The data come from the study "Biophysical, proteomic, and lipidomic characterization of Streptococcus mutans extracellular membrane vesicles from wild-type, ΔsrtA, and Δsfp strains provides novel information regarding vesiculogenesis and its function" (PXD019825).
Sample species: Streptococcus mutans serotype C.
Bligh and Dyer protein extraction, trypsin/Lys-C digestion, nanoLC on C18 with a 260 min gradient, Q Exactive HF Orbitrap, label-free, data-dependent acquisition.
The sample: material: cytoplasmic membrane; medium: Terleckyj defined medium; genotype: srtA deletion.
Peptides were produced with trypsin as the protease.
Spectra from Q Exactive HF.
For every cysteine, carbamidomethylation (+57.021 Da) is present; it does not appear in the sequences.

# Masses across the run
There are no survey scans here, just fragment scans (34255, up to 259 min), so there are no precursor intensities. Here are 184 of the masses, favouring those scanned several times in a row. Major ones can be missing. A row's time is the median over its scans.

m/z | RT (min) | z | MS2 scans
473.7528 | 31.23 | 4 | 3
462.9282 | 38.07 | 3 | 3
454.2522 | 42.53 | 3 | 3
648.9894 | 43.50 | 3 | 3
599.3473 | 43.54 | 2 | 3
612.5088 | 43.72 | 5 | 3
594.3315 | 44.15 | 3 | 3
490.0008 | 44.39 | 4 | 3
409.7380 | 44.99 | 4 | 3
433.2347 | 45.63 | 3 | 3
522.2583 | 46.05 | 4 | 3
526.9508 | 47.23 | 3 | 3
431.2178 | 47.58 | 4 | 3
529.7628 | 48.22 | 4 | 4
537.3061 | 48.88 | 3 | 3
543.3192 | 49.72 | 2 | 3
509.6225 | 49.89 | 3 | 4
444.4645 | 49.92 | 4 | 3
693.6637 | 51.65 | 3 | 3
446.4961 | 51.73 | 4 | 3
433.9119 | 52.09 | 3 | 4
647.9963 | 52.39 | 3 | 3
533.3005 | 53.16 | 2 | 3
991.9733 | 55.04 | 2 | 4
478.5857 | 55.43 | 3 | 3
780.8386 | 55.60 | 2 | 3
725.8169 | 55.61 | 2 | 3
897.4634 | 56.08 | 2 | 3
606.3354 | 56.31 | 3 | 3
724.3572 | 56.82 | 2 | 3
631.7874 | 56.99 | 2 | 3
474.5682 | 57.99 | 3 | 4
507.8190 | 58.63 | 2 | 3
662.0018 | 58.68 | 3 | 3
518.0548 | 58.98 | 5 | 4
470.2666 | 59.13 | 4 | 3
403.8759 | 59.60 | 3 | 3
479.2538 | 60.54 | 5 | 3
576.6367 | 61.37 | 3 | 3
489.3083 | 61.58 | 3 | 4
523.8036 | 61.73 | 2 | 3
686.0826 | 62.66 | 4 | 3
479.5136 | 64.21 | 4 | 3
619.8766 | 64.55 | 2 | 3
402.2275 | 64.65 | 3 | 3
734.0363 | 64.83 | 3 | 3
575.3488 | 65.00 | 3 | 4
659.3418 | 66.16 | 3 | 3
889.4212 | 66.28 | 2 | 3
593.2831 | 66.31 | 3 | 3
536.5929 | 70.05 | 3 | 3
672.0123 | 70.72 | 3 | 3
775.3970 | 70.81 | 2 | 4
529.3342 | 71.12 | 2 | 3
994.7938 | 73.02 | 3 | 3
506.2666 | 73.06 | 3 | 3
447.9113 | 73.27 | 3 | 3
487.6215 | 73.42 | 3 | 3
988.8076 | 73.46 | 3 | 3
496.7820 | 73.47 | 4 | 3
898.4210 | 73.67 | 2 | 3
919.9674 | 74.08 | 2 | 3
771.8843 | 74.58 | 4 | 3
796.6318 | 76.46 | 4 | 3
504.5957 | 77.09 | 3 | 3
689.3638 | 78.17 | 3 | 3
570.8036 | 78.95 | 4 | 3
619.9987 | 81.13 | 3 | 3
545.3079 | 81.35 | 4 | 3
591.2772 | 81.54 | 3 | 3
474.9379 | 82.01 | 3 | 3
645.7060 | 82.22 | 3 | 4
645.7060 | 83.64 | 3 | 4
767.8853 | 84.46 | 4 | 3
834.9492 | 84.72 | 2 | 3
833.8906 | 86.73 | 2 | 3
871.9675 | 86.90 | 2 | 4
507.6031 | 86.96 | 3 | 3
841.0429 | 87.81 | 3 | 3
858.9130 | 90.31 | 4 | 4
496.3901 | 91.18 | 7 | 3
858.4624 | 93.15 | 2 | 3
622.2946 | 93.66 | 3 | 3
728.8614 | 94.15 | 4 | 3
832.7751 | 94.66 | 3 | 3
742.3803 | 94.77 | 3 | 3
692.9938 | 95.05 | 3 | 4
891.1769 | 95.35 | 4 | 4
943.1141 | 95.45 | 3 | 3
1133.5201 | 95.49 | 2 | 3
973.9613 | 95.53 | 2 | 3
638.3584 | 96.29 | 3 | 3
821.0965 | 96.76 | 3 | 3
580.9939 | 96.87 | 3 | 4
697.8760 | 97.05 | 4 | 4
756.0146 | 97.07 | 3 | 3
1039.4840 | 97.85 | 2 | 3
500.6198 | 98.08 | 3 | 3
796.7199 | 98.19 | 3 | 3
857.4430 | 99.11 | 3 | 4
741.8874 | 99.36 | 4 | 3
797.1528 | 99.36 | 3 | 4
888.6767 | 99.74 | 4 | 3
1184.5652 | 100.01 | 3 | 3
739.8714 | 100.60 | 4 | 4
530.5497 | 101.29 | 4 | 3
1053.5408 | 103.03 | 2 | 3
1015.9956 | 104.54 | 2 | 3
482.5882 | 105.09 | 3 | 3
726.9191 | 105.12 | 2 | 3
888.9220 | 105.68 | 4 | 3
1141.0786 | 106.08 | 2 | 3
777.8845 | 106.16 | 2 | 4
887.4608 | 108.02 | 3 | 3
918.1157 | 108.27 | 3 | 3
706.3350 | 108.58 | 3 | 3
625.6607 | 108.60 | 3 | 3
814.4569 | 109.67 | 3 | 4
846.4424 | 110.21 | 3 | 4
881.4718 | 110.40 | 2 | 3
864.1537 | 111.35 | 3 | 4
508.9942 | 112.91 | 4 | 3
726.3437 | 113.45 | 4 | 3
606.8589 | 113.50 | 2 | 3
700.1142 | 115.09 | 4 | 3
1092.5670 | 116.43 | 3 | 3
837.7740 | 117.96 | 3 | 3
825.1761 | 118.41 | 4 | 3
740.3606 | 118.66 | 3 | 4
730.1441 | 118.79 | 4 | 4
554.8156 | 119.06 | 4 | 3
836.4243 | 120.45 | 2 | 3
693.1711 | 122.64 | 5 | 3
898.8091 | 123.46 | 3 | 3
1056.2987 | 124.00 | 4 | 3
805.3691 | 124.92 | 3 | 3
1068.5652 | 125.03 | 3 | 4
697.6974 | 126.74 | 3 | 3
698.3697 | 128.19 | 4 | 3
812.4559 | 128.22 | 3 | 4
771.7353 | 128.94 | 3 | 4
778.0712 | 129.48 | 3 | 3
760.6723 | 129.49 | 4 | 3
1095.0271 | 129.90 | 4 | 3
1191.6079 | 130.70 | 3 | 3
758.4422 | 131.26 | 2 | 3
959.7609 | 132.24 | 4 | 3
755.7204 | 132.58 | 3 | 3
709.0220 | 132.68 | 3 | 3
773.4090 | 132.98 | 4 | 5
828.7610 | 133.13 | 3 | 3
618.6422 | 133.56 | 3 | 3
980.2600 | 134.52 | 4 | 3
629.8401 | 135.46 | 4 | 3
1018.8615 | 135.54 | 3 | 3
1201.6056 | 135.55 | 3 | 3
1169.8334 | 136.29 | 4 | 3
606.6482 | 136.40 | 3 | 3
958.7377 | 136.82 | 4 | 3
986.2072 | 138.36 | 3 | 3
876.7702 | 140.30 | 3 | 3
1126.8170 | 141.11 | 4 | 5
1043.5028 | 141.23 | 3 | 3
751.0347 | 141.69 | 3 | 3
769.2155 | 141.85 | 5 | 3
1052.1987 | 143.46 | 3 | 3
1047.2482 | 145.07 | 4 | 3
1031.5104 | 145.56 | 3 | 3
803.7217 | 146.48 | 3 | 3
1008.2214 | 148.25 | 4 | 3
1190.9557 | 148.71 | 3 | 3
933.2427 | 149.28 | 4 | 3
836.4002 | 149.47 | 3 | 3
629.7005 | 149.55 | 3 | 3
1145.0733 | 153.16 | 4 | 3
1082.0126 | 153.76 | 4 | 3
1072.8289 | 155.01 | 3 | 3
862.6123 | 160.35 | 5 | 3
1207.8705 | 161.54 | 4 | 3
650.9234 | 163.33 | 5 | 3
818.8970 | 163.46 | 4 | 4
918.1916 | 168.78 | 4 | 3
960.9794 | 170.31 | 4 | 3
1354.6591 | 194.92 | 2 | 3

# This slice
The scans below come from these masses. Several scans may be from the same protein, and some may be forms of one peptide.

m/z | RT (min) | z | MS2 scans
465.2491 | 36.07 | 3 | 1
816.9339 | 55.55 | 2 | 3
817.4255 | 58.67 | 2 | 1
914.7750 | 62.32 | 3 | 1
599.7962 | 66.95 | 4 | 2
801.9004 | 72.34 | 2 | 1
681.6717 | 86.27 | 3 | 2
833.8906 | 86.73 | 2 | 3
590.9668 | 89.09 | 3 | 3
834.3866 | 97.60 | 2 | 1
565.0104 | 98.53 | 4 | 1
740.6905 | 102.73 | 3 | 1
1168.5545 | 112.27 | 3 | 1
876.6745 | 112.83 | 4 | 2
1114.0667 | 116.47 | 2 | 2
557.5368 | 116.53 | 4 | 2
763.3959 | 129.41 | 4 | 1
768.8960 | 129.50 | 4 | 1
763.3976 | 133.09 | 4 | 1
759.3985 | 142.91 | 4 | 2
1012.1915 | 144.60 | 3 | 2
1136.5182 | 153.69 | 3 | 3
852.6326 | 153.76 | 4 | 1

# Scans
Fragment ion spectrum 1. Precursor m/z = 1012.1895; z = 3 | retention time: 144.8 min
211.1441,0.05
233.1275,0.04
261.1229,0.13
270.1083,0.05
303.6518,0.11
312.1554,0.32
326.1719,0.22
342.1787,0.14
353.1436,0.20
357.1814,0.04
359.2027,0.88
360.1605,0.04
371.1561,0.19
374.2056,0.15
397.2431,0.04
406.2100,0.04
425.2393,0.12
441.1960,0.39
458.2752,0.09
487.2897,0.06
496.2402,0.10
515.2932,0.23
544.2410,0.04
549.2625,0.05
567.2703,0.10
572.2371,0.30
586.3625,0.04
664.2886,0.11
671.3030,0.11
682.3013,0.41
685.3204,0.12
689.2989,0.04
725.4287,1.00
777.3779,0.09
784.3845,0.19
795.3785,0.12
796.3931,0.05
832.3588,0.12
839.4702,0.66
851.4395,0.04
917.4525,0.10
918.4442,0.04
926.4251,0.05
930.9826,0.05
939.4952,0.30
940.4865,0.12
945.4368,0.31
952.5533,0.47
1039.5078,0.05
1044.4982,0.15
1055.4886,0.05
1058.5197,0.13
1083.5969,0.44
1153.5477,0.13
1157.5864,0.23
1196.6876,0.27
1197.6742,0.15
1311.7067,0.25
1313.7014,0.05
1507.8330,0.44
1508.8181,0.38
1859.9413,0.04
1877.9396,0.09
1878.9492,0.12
Ion assignments: 359.20 y3 +PSR; 458.28 y4 +V; 515.29 y5 +G; 725.43 y7 +PL; 839.47 y8 +N; 952.55 y9 +L; 1083.60 y10 +M; 1196.69 y11 +I; 1311.71 y12 +D; 1507.83 y14 +PV; 939.50 y18^2+; 784.38 b7; 1044.50 b9 +PY; 1157.59 b10 +L; 342.18 y3-17; 1859.94 y18-18; 930.98 y18-17^2+; 211.14 internal LP; 233.13 internal PY-28; 261.12 internal PY; 270.11 internal PDG; 312.16 internal PVD; 326.17 internal PVE; 360.16 internal DIM; 371.16 internal PDGT; 374.21 internal PYL; 425.24 internal VPVE; 441.20 internal PVED; 572.24 internal PVEDM
Candidates:
- IVPVEDMPYLPDGTPVDIMLNPLGVPSR [probable, 90%]

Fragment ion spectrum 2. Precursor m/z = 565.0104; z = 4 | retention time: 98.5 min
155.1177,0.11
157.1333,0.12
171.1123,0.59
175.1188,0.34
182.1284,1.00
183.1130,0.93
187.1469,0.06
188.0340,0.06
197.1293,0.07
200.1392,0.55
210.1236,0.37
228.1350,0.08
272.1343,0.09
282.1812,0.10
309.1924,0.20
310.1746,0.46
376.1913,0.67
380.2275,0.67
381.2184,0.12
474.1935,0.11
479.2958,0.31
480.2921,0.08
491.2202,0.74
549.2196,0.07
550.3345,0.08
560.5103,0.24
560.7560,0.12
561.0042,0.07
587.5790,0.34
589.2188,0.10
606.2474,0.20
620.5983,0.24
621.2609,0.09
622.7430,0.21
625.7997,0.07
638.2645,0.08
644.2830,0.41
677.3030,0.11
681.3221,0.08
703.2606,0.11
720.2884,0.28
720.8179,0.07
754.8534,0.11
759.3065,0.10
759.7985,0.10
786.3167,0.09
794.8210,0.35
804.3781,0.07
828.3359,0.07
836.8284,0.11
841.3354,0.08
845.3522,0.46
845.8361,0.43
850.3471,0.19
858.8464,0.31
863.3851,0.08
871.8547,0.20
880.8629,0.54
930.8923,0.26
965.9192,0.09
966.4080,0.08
Ion assignments: 175.12 y1 +R; 376.19 y3 +SN; 491.22 y4 +D; 606.25 y5 +D; 720.29 y6 +N; 622.74 y10^2+; 759.31 y12^2+ +CI; 794.82 y13^2+ +A; 845.35 y14^2+ +T; 880.86 y15^2+ +A; 965.92 y17^2+ +AV; 228.14 b2 +QV; 272.13 y2-17; 474.19 y4-17; 589.22 y5-17; 703.26 y6-17; 786.32 y13-17^2+; 836.83 y14-17^2+; 871.85 y15-18^2+; 210.12 b2-18; 309.19 b3-18; 310.17 b3-17; 380.23 b4-18; 381.22 b4-17; 479.30 b5-18; 550.33 b6-18; 200.14 a2; 560.51 p-18^4+; 560.76 p-17^4+; 171.11 internal VA; 561.00 p-17^4+ M+1
Candidates:
- QVVAVATACIPFLENDDSNR + a calcium ion in place of two protons (+37.947 Da) (site open) [probable, 90%]

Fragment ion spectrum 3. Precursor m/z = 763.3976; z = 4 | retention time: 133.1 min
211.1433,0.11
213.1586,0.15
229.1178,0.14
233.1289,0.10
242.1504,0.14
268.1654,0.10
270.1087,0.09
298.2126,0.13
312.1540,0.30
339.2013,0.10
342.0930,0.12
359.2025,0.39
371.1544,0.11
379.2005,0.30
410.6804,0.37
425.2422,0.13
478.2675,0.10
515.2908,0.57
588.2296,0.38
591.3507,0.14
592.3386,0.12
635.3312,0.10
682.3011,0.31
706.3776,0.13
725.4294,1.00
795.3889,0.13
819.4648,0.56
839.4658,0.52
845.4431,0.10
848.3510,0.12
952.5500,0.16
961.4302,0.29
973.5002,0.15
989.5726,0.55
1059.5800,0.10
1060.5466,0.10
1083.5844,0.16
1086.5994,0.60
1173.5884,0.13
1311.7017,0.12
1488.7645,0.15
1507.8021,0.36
Compared with scan 1, this peptide measures about 16.01 Da heavier. Shared peaks include that scan's y3, y5, y7, y8, y9, y10, y12 and y14. Shifted by that mass: that scan's b10 to 1173.59.
Ion assignments: 359.20 y3 +PSR; 515.29 y5 +GV; 725.43 y7 +PL; 839.47 y8 +N; 952.55 y9 +L; 1083.58 y10 +M; 1311.70 y12 +DI; 1507.80 y14 +PV; 213.16 b2 +IV; 1173.59 b10; 635.33 b6-18; 268.17 internal PLG; 270.11 internal PDG; 312.15 internal PVD; 371.15 internal PDGT; 588.23 internal PVEDM(+15.99)
Candidates:
- IVPVEDM(+15.99)PYLPDGTPVDIMLNPLGVPSR [probable, 90%]

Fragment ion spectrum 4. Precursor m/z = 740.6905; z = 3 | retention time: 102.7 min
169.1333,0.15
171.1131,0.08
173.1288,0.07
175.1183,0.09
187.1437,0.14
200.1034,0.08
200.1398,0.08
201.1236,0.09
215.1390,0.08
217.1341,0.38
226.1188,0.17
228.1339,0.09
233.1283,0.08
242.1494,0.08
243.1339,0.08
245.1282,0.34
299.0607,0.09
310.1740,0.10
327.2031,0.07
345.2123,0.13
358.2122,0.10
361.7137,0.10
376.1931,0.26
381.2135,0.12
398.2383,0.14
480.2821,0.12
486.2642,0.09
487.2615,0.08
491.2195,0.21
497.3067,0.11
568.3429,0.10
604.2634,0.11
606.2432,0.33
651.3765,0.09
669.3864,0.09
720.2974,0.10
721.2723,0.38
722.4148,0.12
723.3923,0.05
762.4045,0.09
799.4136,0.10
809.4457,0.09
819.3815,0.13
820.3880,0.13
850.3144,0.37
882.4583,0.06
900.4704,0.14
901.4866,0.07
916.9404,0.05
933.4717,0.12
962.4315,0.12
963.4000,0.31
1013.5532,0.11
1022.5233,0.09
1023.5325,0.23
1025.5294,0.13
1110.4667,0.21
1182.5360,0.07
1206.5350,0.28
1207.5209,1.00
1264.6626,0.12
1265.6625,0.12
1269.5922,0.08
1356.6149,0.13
Compared with scan 2, the neutral mass is about 36.96 Da lighter. Recurring here: scan 2's b2, y1, y3, y4 and y5. Shifted by that mass, divided by the ion's charge: scan 2's y10^2+ to 604.26.
Ion assignments: 175.12 y1 +R; 376.19 y3 +SN; 491.22 y4 +D; 606.24 y5 +D; 721.27 y6 +N(+0.98); 850.31 y7 +E; 963.40 y8 +L; 1110.47 y9 +F; 1207.52 y10 +P; 604.26 y10^2+; 228.13 b2 +QV; 327.20 b3 +V; 398.24 b4 +A; 497.31 b5 +V; 568.34 b6 +A; 669.39 b7 +T; 310.17 b3-17; 381.21 b4-17; 480.28 b5-17; 651.38 b7-18; 722.41 b8-18; 200.14 a2; 171.11 internal VA; 215.14 internal LE-28; 217.13 internal PF-28; 242.15 internal AVA; 243.13 internal LE; 245.13 internal PF; 358.21 internal IPF
Candidates:
- QVVAVATACIPFLEN(+0.98)DDSNR [secure, 99%]

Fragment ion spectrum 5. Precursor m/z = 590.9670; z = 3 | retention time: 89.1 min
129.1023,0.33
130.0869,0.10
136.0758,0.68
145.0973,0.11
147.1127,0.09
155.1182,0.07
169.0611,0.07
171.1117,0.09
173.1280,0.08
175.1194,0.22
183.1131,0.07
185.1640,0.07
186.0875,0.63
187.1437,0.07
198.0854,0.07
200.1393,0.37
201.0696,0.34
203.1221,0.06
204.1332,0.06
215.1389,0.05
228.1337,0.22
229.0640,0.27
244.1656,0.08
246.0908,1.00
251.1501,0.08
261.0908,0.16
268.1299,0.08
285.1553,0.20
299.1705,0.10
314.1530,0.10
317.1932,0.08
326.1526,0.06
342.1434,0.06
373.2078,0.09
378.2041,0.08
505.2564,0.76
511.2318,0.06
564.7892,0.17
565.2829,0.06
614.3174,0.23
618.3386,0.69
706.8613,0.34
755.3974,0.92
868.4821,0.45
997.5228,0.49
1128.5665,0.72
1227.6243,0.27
Ion assignments: 175.12 y1 +R; 317.19 y3 +AA; 505.26 y5 +GM; 618.34 y6 +L; 755.40 y7 +H; 378.20 y7^2+; 868.48 y8 +L; 997.52 y9 +E; 1128.57 y10 +M; 564.79 y10^2+; 1227.62 y11 +V; 614.32 y11^2+; 706.86 y13^2+ +GQ; 246.09 b2 +MN; 229.06 b2-17; 342.14 b3-17; 171.11 internal IG; 186.09 internal GQ; 200.14 internal NI-28; 228.13 internal NI; 251.15 internal LH; 261.09 internal ME; 285.16 internal NIG; 299.17 internal IGQ; 511.23 internal MELH
Candidates:
- MNIGQVMELHLGMAAR [secure, 99%]

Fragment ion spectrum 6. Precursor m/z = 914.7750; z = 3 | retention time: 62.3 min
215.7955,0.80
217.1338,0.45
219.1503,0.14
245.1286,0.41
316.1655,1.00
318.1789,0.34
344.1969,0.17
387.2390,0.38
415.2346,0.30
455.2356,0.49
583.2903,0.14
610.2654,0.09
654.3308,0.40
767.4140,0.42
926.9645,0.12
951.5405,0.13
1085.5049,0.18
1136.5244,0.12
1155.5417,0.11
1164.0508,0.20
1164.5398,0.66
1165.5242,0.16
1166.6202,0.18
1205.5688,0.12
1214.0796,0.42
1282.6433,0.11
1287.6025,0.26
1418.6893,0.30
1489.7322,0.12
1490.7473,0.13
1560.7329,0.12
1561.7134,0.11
Ion assignments: 318.18 y3 +NGK; 455.24 y4 +H; 583.29 y5 +Q; 654.33 y6 +A; 767.41 y7 +I; 951.54 y9 +AI; 1166.62 y12 +SGA; 1418.69 y14 +HD; 1489.73 y15 +A; 926.96 y18^2+ +YQ(+0.98)A; 1085.50 y21^2+ +GME; 1164.54 y23^2+ +GT; 1214.08 y24^2+ +V; 1287.60 y25^2+ +F; 316.17 b3 +APF; 415.23 b4 +V; 1155.54 y23-18^2+; 1205.57 y24-17^2+; 387.24 a4; 217.13 internal PF-28; 245.13 internal PF; 344.20 internal PFV; 1490.75 y15 M+1
Candidates:
- APFVGTGMEYQ(+0.98)AAHDSGAAIIAQHNGK [favoured, 80%]
- something else [outside chance, 20%]

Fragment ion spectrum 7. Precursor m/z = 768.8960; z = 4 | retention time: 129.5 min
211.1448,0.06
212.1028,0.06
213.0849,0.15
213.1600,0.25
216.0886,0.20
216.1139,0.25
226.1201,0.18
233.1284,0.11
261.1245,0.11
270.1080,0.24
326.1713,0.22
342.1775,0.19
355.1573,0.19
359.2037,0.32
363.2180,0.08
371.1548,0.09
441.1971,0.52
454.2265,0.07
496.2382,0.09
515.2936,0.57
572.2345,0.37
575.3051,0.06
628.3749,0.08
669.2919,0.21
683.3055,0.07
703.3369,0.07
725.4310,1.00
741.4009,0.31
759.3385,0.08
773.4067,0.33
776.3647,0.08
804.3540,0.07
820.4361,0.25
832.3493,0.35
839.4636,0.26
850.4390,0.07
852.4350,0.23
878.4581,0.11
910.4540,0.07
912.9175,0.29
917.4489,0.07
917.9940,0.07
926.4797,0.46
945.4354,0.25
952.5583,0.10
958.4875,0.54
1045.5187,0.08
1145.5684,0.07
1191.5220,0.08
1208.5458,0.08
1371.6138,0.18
Ion assignments: 359.20 y3 +PSR; 515.29 y5 +GV; 628.37 y6 +L; 725.43 y7 +P; 363.22 y7^2+; 952.56 y9 +LN; 773.41 y14^2+; 852.44 y16^2+ +GT; 958.49 y18^2+ +PD; 213.16 b2 +IV; 342.18 y3-17; 926.48 y18-64^2+; 270.11 internal PDG; 326.17 internal PVE; 371.15 internal PDGT; 441.20 internal PVED; 572.23 internal PVEDM; 669.29 internal PVEDMP
Candidates:
- IVPVEDMPYLPDGTPVDIM(+15.99)LNPLGVPSR plus a sodium ion in place of a proton (+21.982 Da), site not determined [uncertain, 40%]
- something else [uncertain, 60%]

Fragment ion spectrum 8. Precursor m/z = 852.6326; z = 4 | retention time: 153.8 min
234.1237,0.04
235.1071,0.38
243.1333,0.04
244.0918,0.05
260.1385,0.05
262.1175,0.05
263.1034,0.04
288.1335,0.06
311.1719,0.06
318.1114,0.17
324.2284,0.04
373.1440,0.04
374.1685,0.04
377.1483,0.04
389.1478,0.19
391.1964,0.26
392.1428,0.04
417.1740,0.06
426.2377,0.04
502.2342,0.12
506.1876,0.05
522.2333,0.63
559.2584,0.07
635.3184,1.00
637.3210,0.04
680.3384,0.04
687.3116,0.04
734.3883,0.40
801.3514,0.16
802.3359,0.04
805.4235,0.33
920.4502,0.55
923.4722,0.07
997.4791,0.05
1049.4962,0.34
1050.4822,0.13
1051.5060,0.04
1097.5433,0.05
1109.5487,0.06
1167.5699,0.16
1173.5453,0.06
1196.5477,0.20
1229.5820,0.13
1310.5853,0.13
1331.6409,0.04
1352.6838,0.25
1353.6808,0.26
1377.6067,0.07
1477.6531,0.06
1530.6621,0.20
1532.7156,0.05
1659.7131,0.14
Ion assignments: 391.20 y3 +SER; 522.23 y4 +M; 635.32 y5 +I; 734.39 y6 +V; 805.42 y7 +A; 920.45 y8 +D; 1049.50 y9 +E; 1196.55 y10 +F; 1310.59 y11 +N; 1530.66 y13 +GY; 1659.71 y14 +E; 318.11 b3 +GEM; 389.15 b4 +A; 502.23 b5 +L; 559.26 b6 +G; 687.31 b7 +Q; 801.35 b8 +N; 997.48 b10 +PV; 1167.57 b12 +VA; 374.17 y3-17; 234.12 internal NF-28; 235.11 internal AY; 260.14 internal TW-28; 262.12 internal NF; 288.13 internal TW; 311.17 internal NPV; 392.14 internal FED; 417.17 internal TWE
Candidates:
- GEMALGQNPVVAYMTWEGYNFEDAVIMSER [probable, 90%]
Probable co-eluting peptide: DFNEEIASVEKDVLPIIENFDTQEKPFSVLEDKFDR (5+), giving 263.10 b2; 377.15 b3; 506.19 b4; 680.34 y5; 1352.68 y11; 1377.61 b12

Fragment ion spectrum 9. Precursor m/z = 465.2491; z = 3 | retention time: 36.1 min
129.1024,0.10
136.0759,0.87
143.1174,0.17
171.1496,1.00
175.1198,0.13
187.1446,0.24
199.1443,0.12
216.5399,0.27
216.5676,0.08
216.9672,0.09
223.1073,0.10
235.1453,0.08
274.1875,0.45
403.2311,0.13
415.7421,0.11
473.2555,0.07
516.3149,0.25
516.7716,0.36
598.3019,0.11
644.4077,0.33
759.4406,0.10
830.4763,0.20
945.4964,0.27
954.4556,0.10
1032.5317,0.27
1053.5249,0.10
Ion assignments: 175.12 y1 +R; 274.19 y2 +V; 403.23 y3 +E; 516.31 y4 +I; 644.41 y5 +K; 759.44 y6 +D; 830.48 y7 +A; 415.74 y7^2+; 945.50 y8 +D; 473.26 y8^2+; 1032.53 y9 +S; 516.77 y9^2+; 598.30 y10^2+ +Y; 199.14 b2 +VV; 171.15 a2; 136.08 imm Y
Candidates:
- VVYSDADKIEVR [secure, 99%]

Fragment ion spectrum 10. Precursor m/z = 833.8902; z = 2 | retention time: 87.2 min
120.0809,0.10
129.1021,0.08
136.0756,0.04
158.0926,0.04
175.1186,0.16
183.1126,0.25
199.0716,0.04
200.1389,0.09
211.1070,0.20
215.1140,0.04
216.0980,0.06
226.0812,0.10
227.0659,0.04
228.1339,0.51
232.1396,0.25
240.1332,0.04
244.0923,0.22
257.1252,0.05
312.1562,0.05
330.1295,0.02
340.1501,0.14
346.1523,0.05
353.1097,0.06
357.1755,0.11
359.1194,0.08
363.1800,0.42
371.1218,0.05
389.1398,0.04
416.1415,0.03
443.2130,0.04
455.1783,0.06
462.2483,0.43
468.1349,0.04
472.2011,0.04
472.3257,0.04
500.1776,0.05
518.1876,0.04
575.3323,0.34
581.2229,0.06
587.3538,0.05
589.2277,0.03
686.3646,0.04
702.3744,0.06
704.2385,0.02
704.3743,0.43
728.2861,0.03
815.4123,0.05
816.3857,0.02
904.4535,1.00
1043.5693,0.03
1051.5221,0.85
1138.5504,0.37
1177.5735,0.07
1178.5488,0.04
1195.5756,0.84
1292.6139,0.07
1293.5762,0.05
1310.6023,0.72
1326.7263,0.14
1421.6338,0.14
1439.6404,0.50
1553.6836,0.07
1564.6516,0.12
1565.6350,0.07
Ion assignments: 175.12 y1 +R; 232.14 y2 +G; 363.18 y3 +M; 462.25 y4 +V; 575.33 y5 +I; 704.37 y6 +E; 904.45 y8 +AE; 1051.52 y9 +F; 1138.55 y10 +S; 1195.58 y11 +G; 1310.60 y12 +D; 1439.64 y13 +E; 1553.68 y14 +N; 228.13 b2 +LN; 357.18 b3 +E; 472.20 b4 +D; 158.09 y1-17; 215.11 y2-17; 346.15 y3-17; 686.36 y6-18; 815.41 y7-18; 816.39 y7-17; 1177.57 y11-18; 1178.55 y11-17; 1293.58 y12-17; 1421.63 y13-18; 211.11 b2-17; 340.15 b3-17; 455.18 b4-17; 200.14 a2; 216.10 internal NE-28; 226.08 internal NE-18; 244.09 internal NE; 330.13 internal AEE; 359.12 internal NED; 416.14 internal NEDG; 443.21 internal AEEI; 120.08 imm F
Candidates:
- LNEDGSFAEEIVMGR [secure, 99%]

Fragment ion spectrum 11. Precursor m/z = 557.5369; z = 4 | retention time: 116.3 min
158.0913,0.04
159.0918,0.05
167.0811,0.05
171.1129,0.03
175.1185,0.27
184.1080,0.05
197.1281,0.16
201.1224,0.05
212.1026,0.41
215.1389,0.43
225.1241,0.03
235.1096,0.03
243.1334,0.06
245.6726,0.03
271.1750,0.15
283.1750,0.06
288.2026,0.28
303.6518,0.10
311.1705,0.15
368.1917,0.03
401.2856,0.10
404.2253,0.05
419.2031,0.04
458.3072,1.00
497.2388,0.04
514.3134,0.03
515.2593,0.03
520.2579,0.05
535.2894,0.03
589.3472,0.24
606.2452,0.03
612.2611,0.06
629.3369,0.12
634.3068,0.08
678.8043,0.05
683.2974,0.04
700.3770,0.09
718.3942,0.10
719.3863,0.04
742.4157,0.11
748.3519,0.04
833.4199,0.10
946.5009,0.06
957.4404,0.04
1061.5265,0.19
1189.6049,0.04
Ion assignments: 175.12 y1 +R; 288.20 y2 +I; 401.29 y3 +I; 458.31 y4 +G; 589.35 y5 +M; 718.39 y6 +E; 833.42 y7 +D; 946.50 y8 +L; 1061.53 y9 +D; 243.13 b2 +EI; 158.09 y1-17; 271.18 y2-17; 700.38 y6-18; 225.12 b2-18; 535.29 b5-18; 215.14 a2; 171.11 internal GI; 184.11 internal PN-28; 212.10 internal PN; 311.17 internal PNV; 368.19 internal PNVG; 612.26 internal PNVGED
Candidates:
- EIPNVGEDALKDLDEMGIIR [secure, 99%]

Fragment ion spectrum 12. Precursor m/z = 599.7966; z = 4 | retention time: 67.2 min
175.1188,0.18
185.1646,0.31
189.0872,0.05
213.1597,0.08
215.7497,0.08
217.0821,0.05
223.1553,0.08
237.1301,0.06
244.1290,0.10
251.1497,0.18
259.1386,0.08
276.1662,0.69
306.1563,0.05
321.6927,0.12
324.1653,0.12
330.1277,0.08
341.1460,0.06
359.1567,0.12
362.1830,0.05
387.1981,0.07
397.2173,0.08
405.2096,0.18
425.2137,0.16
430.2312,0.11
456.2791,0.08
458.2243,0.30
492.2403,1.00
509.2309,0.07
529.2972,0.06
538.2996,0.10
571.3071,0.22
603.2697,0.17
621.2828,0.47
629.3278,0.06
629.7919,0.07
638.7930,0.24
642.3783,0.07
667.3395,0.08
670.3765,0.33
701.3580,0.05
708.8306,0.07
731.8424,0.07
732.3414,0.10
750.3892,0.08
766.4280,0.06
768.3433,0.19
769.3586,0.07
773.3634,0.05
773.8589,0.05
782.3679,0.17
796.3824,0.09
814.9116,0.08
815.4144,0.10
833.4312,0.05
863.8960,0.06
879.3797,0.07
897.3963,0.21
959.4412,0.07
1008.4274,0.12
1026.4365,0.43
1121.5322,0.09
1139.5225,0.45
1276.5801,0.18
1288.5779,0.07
Ion assignments: 175.12 y1 +R; 276.17 y2 +T; 405.21 y3 +E; 492.24 y4 +S; 621.28 y5 +E; 897.40 y7 +EF; 1026.44 y8 +E; 1139.52 y9 +L; 1276.58 y10 +H; 638.79 y10^2+; 731.84 y12^2+ +SV; 782.37 y13^2+ +T; 863.90 y14^2+ +Y; 213.16 b2 +LV; 456.28 b4 +KD; 571.31 b5 +D; 670.38 b6 +V; 629.33 b11^2+; 750.39 b13^2+ +LE; 814.91 b14^2+ +E; 259.14 y2-17; 387.20 y3-18; 603.27 y5-18; 879.38 y7-18; 1008.43 y8-18; 629.79 y10-18^2+; 773.36 y13-18^2+; 773.86 y13-17^2+; 185.16 a2; 642.38 a6; 189.09 internal TS; 217.08 internal ES; 223.16 internal HL-28; 244.13 internal KD; 251.15 internal HL; 306.16 internal SVH-18; 324.17 internal SVH; 330.13 internal DDV; 359.16 internal KDD; 425.21 internal TSVH; 458.22 internal VKDD; 509.23 internal HLEE; 732.34 y12^2+ M+1; 815.41 b14^2+ M+1
Candidates:
- LVKDDVYTSVHLEEFESETR [secure, 99%]

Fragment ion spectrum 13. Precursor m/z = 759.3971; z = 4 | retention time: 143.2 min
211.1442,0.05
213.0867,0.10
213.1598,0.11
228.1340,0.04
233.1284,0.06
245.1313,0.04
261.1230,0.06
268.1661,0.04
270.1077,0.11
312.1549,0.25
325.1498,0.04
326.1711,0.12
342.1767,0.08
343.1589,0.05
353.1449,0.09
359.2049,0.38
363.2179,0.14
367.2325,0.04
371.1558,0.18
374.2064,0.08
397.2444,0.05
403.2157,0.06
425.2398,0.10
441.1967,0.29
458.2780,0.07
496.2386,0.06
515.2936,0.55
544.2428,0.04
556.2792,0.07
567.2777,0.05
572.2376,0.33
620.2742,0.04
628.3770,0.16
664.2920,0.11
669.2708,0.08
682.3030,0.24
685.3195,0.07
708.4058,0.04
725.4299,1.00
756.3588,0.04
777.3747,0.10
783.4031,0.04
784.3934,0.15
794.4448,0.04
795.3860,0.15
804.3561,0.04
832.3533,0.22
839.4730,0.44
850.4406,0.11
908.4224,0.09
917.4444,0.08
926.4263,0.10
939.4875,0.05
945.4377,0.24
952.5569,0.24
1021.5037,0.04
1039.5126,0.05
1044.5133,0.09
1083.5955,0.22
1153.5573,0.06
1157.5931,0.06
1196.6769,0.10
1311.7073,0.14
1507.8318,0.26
The same neutral mass as scan 1, at another charge, but 2 min earlier. Recurring here: scan 1's y7, y8, y9, y10, y11, y12, y14 and y18^2+.
Ion assignments: 359.20 y3 +PSR; 458.28 y4 +V; 515.29 y5 +G; 628.38 y6 +L; 725.43 y7 +P; 363.22 y7^2+; 839.47 y8 +N; 952.56 y9 +L; 1083.60 y10 +M; 1196.68 y11 +I; 1311.71 y12 +D; 1507.83 y14 +PV; 939.49 y18^2+; 213.16 b2 +IV; 784.39 b7; 1044.51 b9 +PY; 1157.59 b10 +L; 342.18 y3-17; 708.41 y7-17; 211.14 internal LP; 213.09 internal PD; 228.13 internal LN; 233.13 internal PY-28; 245.13 internal IM; 261.12 internal PY; 268.17 internal PLG; 270.11 internal PDG; 312.15 internal PVD; 326.17 internal PVE; 367.23 internal PLGV; 371.16 internal PDGT; 374.21 internal PYL; 425.24 internal VPVE; 441.20 internal PVED; 556.28 internal PVDIM; 567.28 internal PDGTPV; 572.24 internal PVEDM
Candidates:
- IVPVEDMPYLPDGTPVDIMLNPLGVPSR [secure, 99%]

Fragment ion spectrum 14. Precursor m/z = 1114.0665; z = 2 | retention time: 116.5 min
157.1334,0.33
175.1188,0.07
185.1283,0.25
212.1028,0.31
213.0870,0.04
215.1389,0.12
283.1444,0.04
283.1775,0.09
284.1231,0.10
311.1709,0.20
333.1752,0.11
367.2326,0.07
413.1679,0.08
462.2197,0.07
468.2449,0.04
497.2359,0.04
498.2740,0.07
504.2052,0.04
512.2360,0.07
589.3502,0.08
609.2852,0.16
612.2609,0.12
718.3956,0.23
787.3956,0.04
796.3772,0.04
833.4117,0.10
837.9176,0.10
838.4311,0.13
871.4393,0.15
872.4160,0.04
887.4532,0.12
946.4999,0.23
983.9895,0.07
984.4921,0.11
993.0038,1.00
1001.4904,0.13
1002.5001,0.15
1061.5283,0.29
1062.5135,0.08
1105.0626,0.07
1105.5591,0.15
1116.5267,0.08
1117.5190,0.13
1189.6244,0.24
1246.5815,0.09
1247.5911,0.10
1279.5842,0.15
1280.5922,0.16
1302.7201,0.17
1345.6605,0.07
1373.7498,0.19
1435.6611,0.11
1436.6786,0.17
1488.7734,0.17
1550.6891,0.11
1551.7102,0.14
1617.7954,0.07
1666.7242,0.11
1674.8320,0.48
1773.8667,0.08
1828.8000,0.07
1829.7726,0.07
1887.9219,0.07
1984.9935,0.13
The same neutral mass as scan 11, at another charge and at about the same time. Recurring here: scan 11's y1, y5, y6, y7, y8 and y9.
Ion assignments: 175.12 y1 +R; 589.35 y5; 718.40 y6 +E; 833.41 y7 +D; 946.50 y8 +L; 1061.53 y9 +D; 1189.62 y10 +K; 1302.72 y11 +L; 1373.75 y12 +A; 1488.77 y13 +D; 1617.80 y14 +E; 1674.83 y15 +G; 837.92 y15^2+; 887.45 y16^2+ +V; 1887.92 y17 +N; 1984.99 y18 +P; 993.00 y18^2+; 983.99 y18-18^2+; 984.49 y18-17^2+; 215.14 a2; 1105.06 p-18^2+; 1105.56 p-17^2+; 157.13 internal AL-28; 185.13 internal AL; 212.10 internal PN; 311.17 internal PNV; 497.24 internal PNVGE; 612.26 internal PNVGED
Candidates:
- EIPNVGEDALKDLDEMGIIR [secure, 99%]

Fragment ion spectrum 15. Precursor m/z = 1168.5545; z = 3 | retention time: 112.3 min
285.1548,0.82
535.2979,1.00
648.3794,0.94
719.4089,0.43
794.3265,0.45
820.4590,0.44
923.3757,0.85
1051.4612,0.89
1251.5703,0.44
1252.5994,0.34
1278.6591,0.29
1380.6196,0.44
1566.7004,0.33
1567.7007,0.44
Ion assignments: 794.33 y8; 923.38 y9 +E; 1051.46 y10 +K; 1251.57 y12 +TV; 1380.62 y13 +E; 1566.70 y14 +W; 285.15 b3 +NLG; 535.30 b5 +IH; 648.38 b6 +I; 719.41 b7 +A; 820.46 b8 +T; 1278.66 b12; 1567.70 y14 M+1
Candidates:
- NLGIHIATPVFDGATSDDLWETVKEAGMDSDAK [probable, 90%]

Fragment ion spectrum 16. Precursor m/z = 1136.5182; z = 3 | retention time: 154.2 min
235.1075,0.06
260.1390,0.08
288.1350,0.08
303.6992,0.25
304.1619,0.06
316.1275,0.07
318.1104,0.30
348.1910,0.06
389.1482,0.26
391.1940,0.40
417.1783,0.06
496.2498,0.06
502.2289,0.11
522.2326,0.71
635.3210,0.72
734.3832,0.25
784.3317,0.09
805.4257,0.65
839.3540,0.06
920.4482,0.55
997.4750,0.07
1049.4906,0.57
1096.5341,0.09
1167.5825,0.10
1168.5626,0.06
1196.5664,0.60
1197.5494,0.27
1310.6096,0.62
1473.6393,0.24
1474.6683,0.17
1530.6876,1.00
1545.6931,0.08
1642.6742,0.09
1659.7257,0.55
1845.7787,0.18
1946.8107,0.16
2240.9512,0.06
Same neutral mass as scan 8, at another charge and at about the same time. The peaks in common include that scan's y6, y7, y8, y9, y10, y11, y13 and y14.
Ion assignments: 304.16 y2 +ER; 391.19 y3 +S; 522.23 y4 +M; 635.32 y5 +I; 734.38 y6 +V; 805.43 y7 +A; 920.45 y8 +D; 1049.49 y9 +E; 1196.57 y10 +F; 1310.61 y11 +N; 1473.64 y12 +Y; 1530.69 y13 +G; 1659.73 y14 +E; 1845.78 y15 +W; 2240.95 y18 +YMT; 1545.69 y27^2+; 318.11 b3 +GEM; 389.15 b4 +A; 502.23 b5 +L; 997.48 b10; 1096.53 b11 +V; 1167.58 b12 +A; 1642.67 y14-17; 784.33 b8-17; 235.11 internal AY; 260.14 internal TW-28; 288.14 internal TW; 316.13 internal WE; 417.18 internal TWE
Candidates:
- GEMALGQNPVVAYMTWEGYNFEDAVIMSER [secure, 99%]

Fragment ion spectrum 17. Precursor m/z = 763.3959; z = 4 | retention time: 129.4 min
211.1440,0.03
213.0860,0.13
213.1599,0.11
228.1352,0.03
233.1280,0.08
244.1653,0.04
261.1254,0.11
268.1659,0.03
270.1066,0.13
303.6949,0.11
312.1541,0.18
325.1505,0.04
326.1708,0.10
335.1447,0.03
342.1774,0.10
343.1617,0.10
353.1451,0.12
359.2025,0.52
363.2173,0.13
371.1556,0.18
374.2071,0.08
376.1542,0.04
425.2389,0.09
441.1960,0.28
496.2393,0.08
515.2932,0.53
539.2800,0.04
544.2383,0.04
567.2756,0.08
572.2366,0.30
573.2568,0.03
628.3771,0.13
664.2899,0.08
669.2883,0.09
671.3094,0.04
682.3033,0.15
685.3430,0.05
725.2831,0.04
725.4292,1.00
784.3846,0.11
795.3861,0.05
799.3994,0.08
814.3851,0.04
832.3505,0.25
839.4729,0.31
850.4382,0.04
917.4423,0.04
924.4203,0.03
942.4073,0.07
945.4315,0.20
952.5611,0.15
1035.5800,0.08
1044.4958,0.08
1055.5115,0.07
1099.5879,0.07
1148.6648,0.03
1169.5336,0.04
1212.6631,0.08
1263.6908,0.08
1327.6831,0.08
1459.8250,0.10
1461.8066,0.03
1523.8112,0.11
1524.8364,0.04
The same precursor as scan 3, but 4 min earlier. A modification may sit on another residue here, which would move the fragments between the two sites. The peaks in common include that scan's b2, y3, y5, y7, y8 and y9.
Ion assignments: 359.20 y3 +PSR; 515.29 y5 +GV; 628.38 y6 +L; 725.43 y7 +P; 363.22 y7^2+; 839.47 y8 +N; 952.56 y9 +L; 1099.59 y10 +M(+15.99); 1212.66 y11 +I; 1327.68 y12 +D; 1523.81 y14 +PV; 213.16 b2 +IV; 784.38 b7; 1044.50 b9 +PY; 342.18 y3-17; 1459.83 y14-64; 211.14 internal LP; 213.09 internal PD; 228.14 internal LN; 261.13 internal IM(+15.99); 268.17 internal PLG; 270.11 internal PDG; 312.15 internal PVD; 326.17 internal PVE; 371.16 internal PDGT; 374.21 internal PYL; 376.15 internal DIM(+15.99); 425.24 internal VPVE; 441.20 internal PVED; 567.28 internal PDGTPV; 572.24 internal PVEDM; 669.29 internal PVEDMP
Candidates:
- IVPVEDMPYLPDGTPVDIM(+15.99)LNPLGVPSR [probable, 90%]

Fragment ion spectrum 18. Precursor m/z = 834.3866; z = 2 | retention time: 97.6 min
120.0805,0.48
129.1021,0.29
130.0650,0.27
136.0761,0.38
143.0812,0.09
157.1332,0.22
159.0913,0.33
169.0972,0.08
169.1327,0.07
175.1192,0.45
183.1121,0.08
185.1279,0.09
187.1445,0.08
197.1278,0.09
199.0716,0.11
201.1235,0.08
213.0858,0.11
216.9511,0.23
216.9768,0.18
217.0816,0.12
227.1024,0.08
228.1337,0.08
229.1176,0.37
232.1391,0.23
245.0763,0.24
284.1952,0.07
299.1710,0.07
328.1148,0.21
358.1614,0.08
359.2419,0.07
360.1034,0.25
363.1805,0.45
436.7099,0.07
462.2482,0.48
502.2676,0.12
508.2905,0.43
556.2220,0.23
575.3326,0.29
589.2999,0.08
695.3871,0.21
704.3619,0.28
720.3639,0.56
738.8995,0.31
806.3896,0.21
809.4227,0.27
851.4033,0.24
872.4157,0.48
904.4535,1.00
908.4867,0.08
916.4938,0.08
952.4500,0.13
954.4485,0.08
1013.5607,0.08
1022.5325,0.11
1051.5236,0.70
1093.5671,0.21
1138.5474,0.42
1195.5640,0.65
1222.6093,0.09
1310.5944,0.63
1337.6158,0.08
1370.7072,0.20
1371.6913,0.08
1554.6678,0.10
Relative to scan 10, the neutral mass is about 0.99 Da heavier. Shared peaks include scan 10's y4, y5, y6, y8, y9, y10, y11 and y12. Moved by the same mass: scan 10's b3 to 358.16, y14 to 1554.67.
Ion assignments: 175.12 y1 +R; 232.14 y2 +G; 363.18 y3 +M; 462.25 y4 +V; 575.33 y5 +I; 704.36 y6 +E; 904.45 y8 +AE; 1051.52 y9 +F; 1138.55 y10 +S; 1195.56 y11 +G; 1310.59 y12 +D; 1554.67 y14 +N(+0.98)E; 229.12 b2 +LN(+0.98); 358.16 b3 +E; 201.12 a2; 217.08 internal N(+0.98)E-28; 245.08 internal N(+0.98)E; 360.10 internal N(+0.98)ED; 120.08 imm F
Candidates:
- LN(+0.98)EDGSFAEEIVMGR [secure, 98%]

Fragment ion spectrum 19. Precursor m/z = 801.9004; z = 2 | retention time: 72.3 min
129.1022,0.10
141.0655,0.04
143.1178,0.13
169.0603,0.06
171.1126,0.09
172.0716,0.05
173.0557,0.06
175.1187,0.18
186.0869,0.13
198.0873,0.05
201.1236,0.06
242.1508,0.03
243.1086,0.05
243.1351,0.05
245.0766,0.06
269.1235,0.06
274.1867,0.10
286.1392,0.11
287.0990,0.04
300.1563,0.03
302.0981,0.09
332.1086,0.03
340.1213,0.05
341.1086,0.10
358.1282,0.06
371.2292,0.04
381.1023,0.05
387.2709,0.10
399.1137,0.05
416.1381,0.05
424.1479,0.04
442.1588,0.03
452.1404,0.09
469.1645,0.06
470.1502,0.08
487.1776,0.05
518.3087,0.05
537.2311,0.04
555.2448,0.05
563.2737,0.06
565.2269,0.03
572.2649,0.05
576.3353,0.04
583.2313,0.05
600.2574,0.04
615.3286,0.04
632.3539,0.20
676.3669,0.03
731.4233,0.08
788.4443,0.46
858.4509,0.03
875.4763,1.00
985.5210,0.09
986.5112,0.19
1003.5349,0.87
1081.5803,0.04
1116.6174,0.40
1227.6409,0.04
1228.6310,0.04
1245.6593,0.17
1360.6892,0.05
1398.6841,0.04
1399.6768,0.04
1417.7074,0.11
Ion assignments: 175.12 y1 +R; 274.19 y2 +V; 387.27 y3 +L; 518.31 y4 +M; 632.35 y5 +N; 731.42 y6 +V; 788.44 y7 +G; 875.48 y8 +S; 1003.53 y9 +Q; 1116.62 y10 +L; 1245.66 y11 +E; 1360.69 y12 +D; 1417.71 y13 +G; 186.09 b2 +AN; 243.11 b3 +G; 487.18 b5 +DE; 600.26 b6 +L; 615.33 y5-17; 858.45 y8-17; 985.52 y9-18; 986.51 y9-17; 1227.64 y11-18; 1228.63 y11-17; 169.06 b2-17; 340.12 b4-18; 341.11 b4-17; 469.16 b5-18; 470.15 b5-17; 583.23 b6-17; 572.26 a6; 172.07 internal NG; 173.06 internal GD; 242.15 internal LQ; 243.14 internal EL; 245.08 internal DE; 287.10 internal NGD; 302.10 internal GDE; 416.14 internal NGDE
Candidates:
- ANGDELQSGVNMLVR [secure, 99%]

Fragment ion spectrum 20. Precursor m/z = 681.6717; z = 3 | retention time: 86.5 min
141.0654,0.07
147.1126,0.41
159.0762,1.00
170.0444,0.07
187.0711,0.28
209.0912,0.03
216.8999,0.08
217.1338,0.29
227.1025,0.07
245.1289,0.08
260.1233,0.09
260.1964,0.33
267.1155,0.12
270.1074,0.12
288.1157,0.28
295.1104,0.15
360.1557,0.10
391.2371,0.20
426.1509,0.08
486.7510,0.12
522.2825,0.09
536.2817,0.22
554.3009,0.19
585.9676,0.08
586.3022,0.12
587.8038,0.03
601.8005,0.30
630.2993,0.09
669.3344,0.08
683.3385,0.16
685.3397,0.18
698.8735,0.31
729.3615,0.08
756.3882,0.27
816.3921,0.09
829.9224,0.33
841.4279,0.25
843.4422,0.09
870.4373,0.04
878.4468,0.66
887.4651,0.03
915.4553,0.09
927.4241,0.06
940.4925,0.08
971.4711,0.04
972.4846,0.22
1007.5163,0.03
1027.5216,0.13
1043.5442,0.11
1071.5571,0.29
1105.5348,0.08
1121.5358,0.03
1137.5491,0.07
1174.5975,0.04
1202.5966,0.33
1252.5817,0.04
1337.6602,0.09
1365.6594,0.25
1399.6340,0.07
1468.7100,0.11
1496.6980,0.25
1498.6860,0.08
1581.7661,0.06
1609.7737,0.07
Ion assignments: 147.11 y1 +K; 260.20 y2 +I; 391.24 y3 +M; 554.30 y4 +Y; 685.34 y5 +M; 841.43 y7 +GV; 940.49 y8 +V; 1027.52 y9 +S; 698.87 y12^2+ +NRV; 756.39 y13^2+ +D; 829.92 y14^2+ +F; 878.45 y15^2+ +P; 585.97 y15^3+; 971.47 y17^2+ +GE; 159.08 b2 +TG; 288.12 b3 +E; 630.30 b12^2+; 141.07 b2-18; 270.11 b3-18; 260.12 a3; 187.07 internal GE; 209.09 internal EP-18; 217.13 internal PF-28; 227.10 internal EP; 245.13 internal PF; 267.12 internal MY-28; 295.11 internal MY; 360.16 internal PFD; 426.15 internal MYM; 729.36 internal PFDNRV; 586.30 y15^3+ M+1
Candidates:
- TGEPFDNRVSVGVMYMIK [secure, 99%]

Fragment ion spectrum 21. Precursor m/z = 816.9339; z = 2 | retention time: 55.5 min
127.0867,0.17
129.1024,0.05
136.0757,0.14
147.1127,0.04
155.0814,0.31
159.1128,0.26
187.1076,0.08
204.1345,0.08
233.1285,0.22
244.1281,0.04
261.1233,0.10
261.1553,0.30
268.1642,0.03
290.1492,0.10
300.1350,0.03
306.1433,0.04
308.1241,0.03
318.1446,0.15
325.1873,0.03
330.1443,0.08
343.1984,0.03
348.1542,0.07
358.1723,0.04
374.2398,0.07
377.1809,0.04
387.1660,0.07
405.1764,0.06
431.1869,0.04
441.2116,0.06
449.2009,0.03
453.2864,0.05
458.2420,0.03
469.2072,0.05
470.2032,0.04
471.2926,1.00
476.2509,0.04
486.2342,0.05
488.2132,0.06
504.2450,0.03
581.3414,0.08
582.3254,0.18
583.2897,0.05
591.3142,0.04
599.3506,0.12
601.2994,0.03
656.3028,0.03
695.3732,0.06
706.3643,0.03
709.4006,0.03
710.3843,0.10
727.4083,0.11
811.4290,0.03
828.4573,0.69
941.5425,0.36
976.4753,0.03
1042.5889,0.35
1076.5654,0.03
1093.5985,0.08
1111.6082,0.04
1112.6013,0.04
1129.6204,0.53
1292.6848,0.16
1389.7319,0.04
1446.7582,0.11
Ion assignments: 147.11 y1 +K; 204.13 y2 +G; 261.16 y3 +G; 374.24 y4 +L; 471.29 y5 +P; 599.35 y6 +Q; 727.41 y7 +Q; 828.46 y8 +T; 941.54 y9 +I; 1042.59 y10 +T; 1129.62 y11 +S; 1292.68 y12 +Y; 1389.73 y13 +P; 695.37 y13^2+; 1446.76 y14 +G; 187.11 b2 +SV; 244.13 b3 +G; 504.25 b5 +PY; 129.10 y1-18; 582.33 y6-17; 710.38 y7-17; 811.43 y8-17; 1111.61 y11-18; 1112.60 y11-17; 486.23 b5-18; 159.11 a2; 476.25 a5; 127.09 internal GP-28; 155.08 internal GP; 233.13 internal PY-28; 261.12 internal PY; 268.16 internal PLG; 318.14 internal GPY; 325.19 internal PLGG; 330.14 internal PYS-18; 343.20 internal ITQ; 348.15 internal PYS; 358.17 internal TQQ; 405.18 internal GPYS; 449.20 internal PYST; 136.08 imm Y
Candidates:
- SVGPYSTITQQPLGGK [secure, 99%]

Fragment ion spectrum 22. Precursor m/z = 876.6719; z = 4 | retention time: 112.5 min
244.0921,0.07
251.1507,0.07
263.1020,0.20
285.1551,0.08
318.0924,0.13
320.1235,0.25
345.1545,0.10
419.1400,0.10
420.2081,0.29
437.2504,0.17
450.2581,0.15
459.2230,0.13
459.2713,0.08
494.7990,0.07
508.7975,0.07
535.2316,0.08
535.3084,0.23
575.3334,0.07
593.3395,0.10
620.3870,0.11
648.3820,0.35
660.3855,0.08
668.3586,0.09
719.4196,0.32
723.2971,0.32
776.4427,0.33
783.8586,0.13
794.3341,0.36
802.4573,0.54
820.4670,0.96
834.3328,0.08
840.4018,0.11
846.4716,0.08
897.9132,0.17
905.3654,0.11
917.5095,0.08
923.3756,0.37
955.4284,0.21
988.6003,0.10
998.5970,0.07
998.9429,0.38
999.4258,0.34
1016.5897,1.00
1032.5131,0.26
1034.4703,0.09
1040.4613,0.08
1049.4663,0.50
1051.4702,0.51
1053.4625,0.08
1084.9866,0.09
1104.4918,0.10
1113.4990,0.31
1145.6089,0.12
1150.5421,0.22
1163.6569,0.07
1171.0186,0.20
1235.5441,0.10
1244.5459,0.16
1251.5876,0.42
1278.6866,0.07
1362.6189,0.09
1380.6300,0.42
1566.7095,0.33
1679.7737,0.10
The same neutral mass as scan 15, in a different charge state and at about the same time. Recurring here: that scan's b8, b12, y8, y9, y10, y12, y13 and y14.
Ion assignments: 420.21 y4; 535.23 y5 +D; 723.30 y7 +GM; 794.33 y8 +A; 923.38 y9 +E; 1051.47 y10 +K; 1150.54 y11 +V; 1251.59 y12 +T; 1380.63 y13 +E; 1566.71 y14 +W; 783.86 y14^2+; 840.40 y15^2+ +L; 897.91 y16^2+ +D; 955.43 y17^2+ +D; 998.94 y18^2+ +S; 1049.47 y19^2+ +T; 1084.99 y20^2+ +A; 1113.50 y21^2+ +G; 1171.02 y22^2+ +D; 1244.55 y23^2+ +F; 285.16 b3 +NLG; 648.38 b6 +IHI; 719.42 b7 +A; 820.47 b8 +T; 1016.59 b10 +PV; 508.80 b10^2+; 1163.66 b11 +F; 1278.69 b12 +D; 668.36 b13^2+ +G; 905.37 y9-18; 1362.62 y13-18; 1040.46 y19-18^2+; 1104.49 y21-18^2+; 1235.54 y23-18^2+; 802.46 b8-18; 450.26 b9-18^2+; 620.39 a6; 244.09 internal DGA; 251.15 internal IH; 263.10 internal FD; 318.09 internal SDD; 320.12 internal FDG; 419.14 internal TSDD; 459.22 internal PVFD
Candidates:
- NLGIHIATPVFDGATSDDLWETVKEAGMDSDAK [secure, 99%]

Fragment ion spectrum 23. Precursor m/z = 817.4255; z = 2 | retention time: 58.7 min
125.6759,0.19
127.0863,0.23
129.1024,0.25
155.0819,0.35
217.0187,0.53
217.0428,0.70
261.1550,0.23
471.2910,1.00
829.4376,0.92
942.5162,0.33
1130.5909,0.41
Ion assignments: 261.16 y3 +GGK; 471.29 y5 +PL; 829.44 y8 +TQQ(+0.98); 942.52 y9 +I; 1130.59 y11 +ST; 129.10 y1-18; 127.09 internal GP-28; 155.08 internal GP
Candidates:
- SVGPYSTITQQ(+0.98)PLGGK [uncertain, 45%]
- SVGPYSTITQ(+0.98)QPLGGK [uncertain, 40%]
Localization is not certain.

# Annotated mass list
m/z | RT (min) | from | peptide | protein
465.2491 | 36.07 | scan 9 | VVYSDADKIEVR | rpoB
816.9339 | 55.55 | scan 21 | SVGPYSTITQQPLGGK | rpoB
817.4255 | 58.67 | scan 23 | SVGPYSTITQQ(+0.98)PLGGK (site uncertain) | rpoB
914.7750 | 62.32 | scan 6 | APFVGTGMEYQ(+0.98)AAHDSGAAIIAQHNGK (uncertain) | rpoB, if the peptide is right
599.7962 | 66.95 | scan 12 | LVKDDVYTSVHLEEFESETR | rpoB
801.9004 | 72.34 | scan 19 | ANGDELQSGVNMLVR | rpoB
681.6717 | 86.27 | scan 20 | TGEPFDNRVSVGVMYMIK | rpoB
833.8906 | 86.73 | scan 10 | LNEDGSFAEEIVMGR | rpoB
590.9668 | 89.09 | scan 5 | MNIGQVMELHLGMAAR | rpoB
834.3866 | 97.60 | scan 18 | LN(+0.98)EDGSFAEEIVMGR | rpoB
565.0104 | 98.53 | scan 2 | QVVAVATACIPFLENDDSNR with a calcium ion in place of two protons (+37.947 Da) (unlocalised) | rpoB
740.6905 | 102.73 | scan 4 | QVVAVATACIPFLEN(+0.98)DDSNR | rpoB
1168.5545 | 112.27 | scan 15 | NLGIHIATPVFDGATSDDLWETVKEAGMDSDAK | rpoB
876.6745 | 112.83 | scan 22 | NLGIHIATPVFDGATSDDLWETVKEAGMDSDAK | rpoB
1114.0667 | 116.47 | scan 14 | EIPNVGEDALKDLDEMGIIR | rpoB
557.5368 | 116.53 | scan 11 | EIPNVGEDALKDLDEMGIIR | rpoB
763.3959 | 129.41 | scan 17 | IVPVEDMPYLPDGTPVDIM(+15.99)LNPLGVPSR | rpoB
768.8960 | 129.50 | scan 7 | IVPVEDMPYLPDGTPVDIM(+15.99)LNPLGVPSR, carrying a sodium ion in place of a proton (+21.982 Da) at an undetermined site (only a guess) | rpoB, if the peptide is right
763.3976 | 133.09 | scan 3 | IVPVEDM(+15.99)PYLPDGTPVDIMLNPLGVPSR | rpoB
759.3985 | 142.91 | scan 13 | IVPVEDMPYLPDGTPVDIMLNPLGVPSR | rpoB
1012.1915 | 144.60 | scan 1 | IVPVEDMPYLPDGTPVDIMLNPLGVPSR | rpoB
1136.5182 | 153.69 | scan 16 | GEMALGQNPVVAYMTWEGYNFEDAVIMSER | rpoB
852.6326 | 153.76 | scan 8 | GEMALGQNPVVAYMTWEGYNFEDAVIMSER | rpoB

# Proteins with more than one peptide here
- Scans 1, 2, 3, 4, 5, 8, 9, 10, 11, 12, 13, 14, 15, 16, 17, 18, 19, 20, 21, 22 and 23: 12 peptides of DNA-directed RNA polymerase subunit beta (rpoB, Q8DS46). These scans cover residues 585-599, 621-640, 686-697, 747-796, 808-827, 892-906, 934-1010, 1018-1035 and 1048-1063 of its 1187 residues. Scans 6 and 7 may belong here too.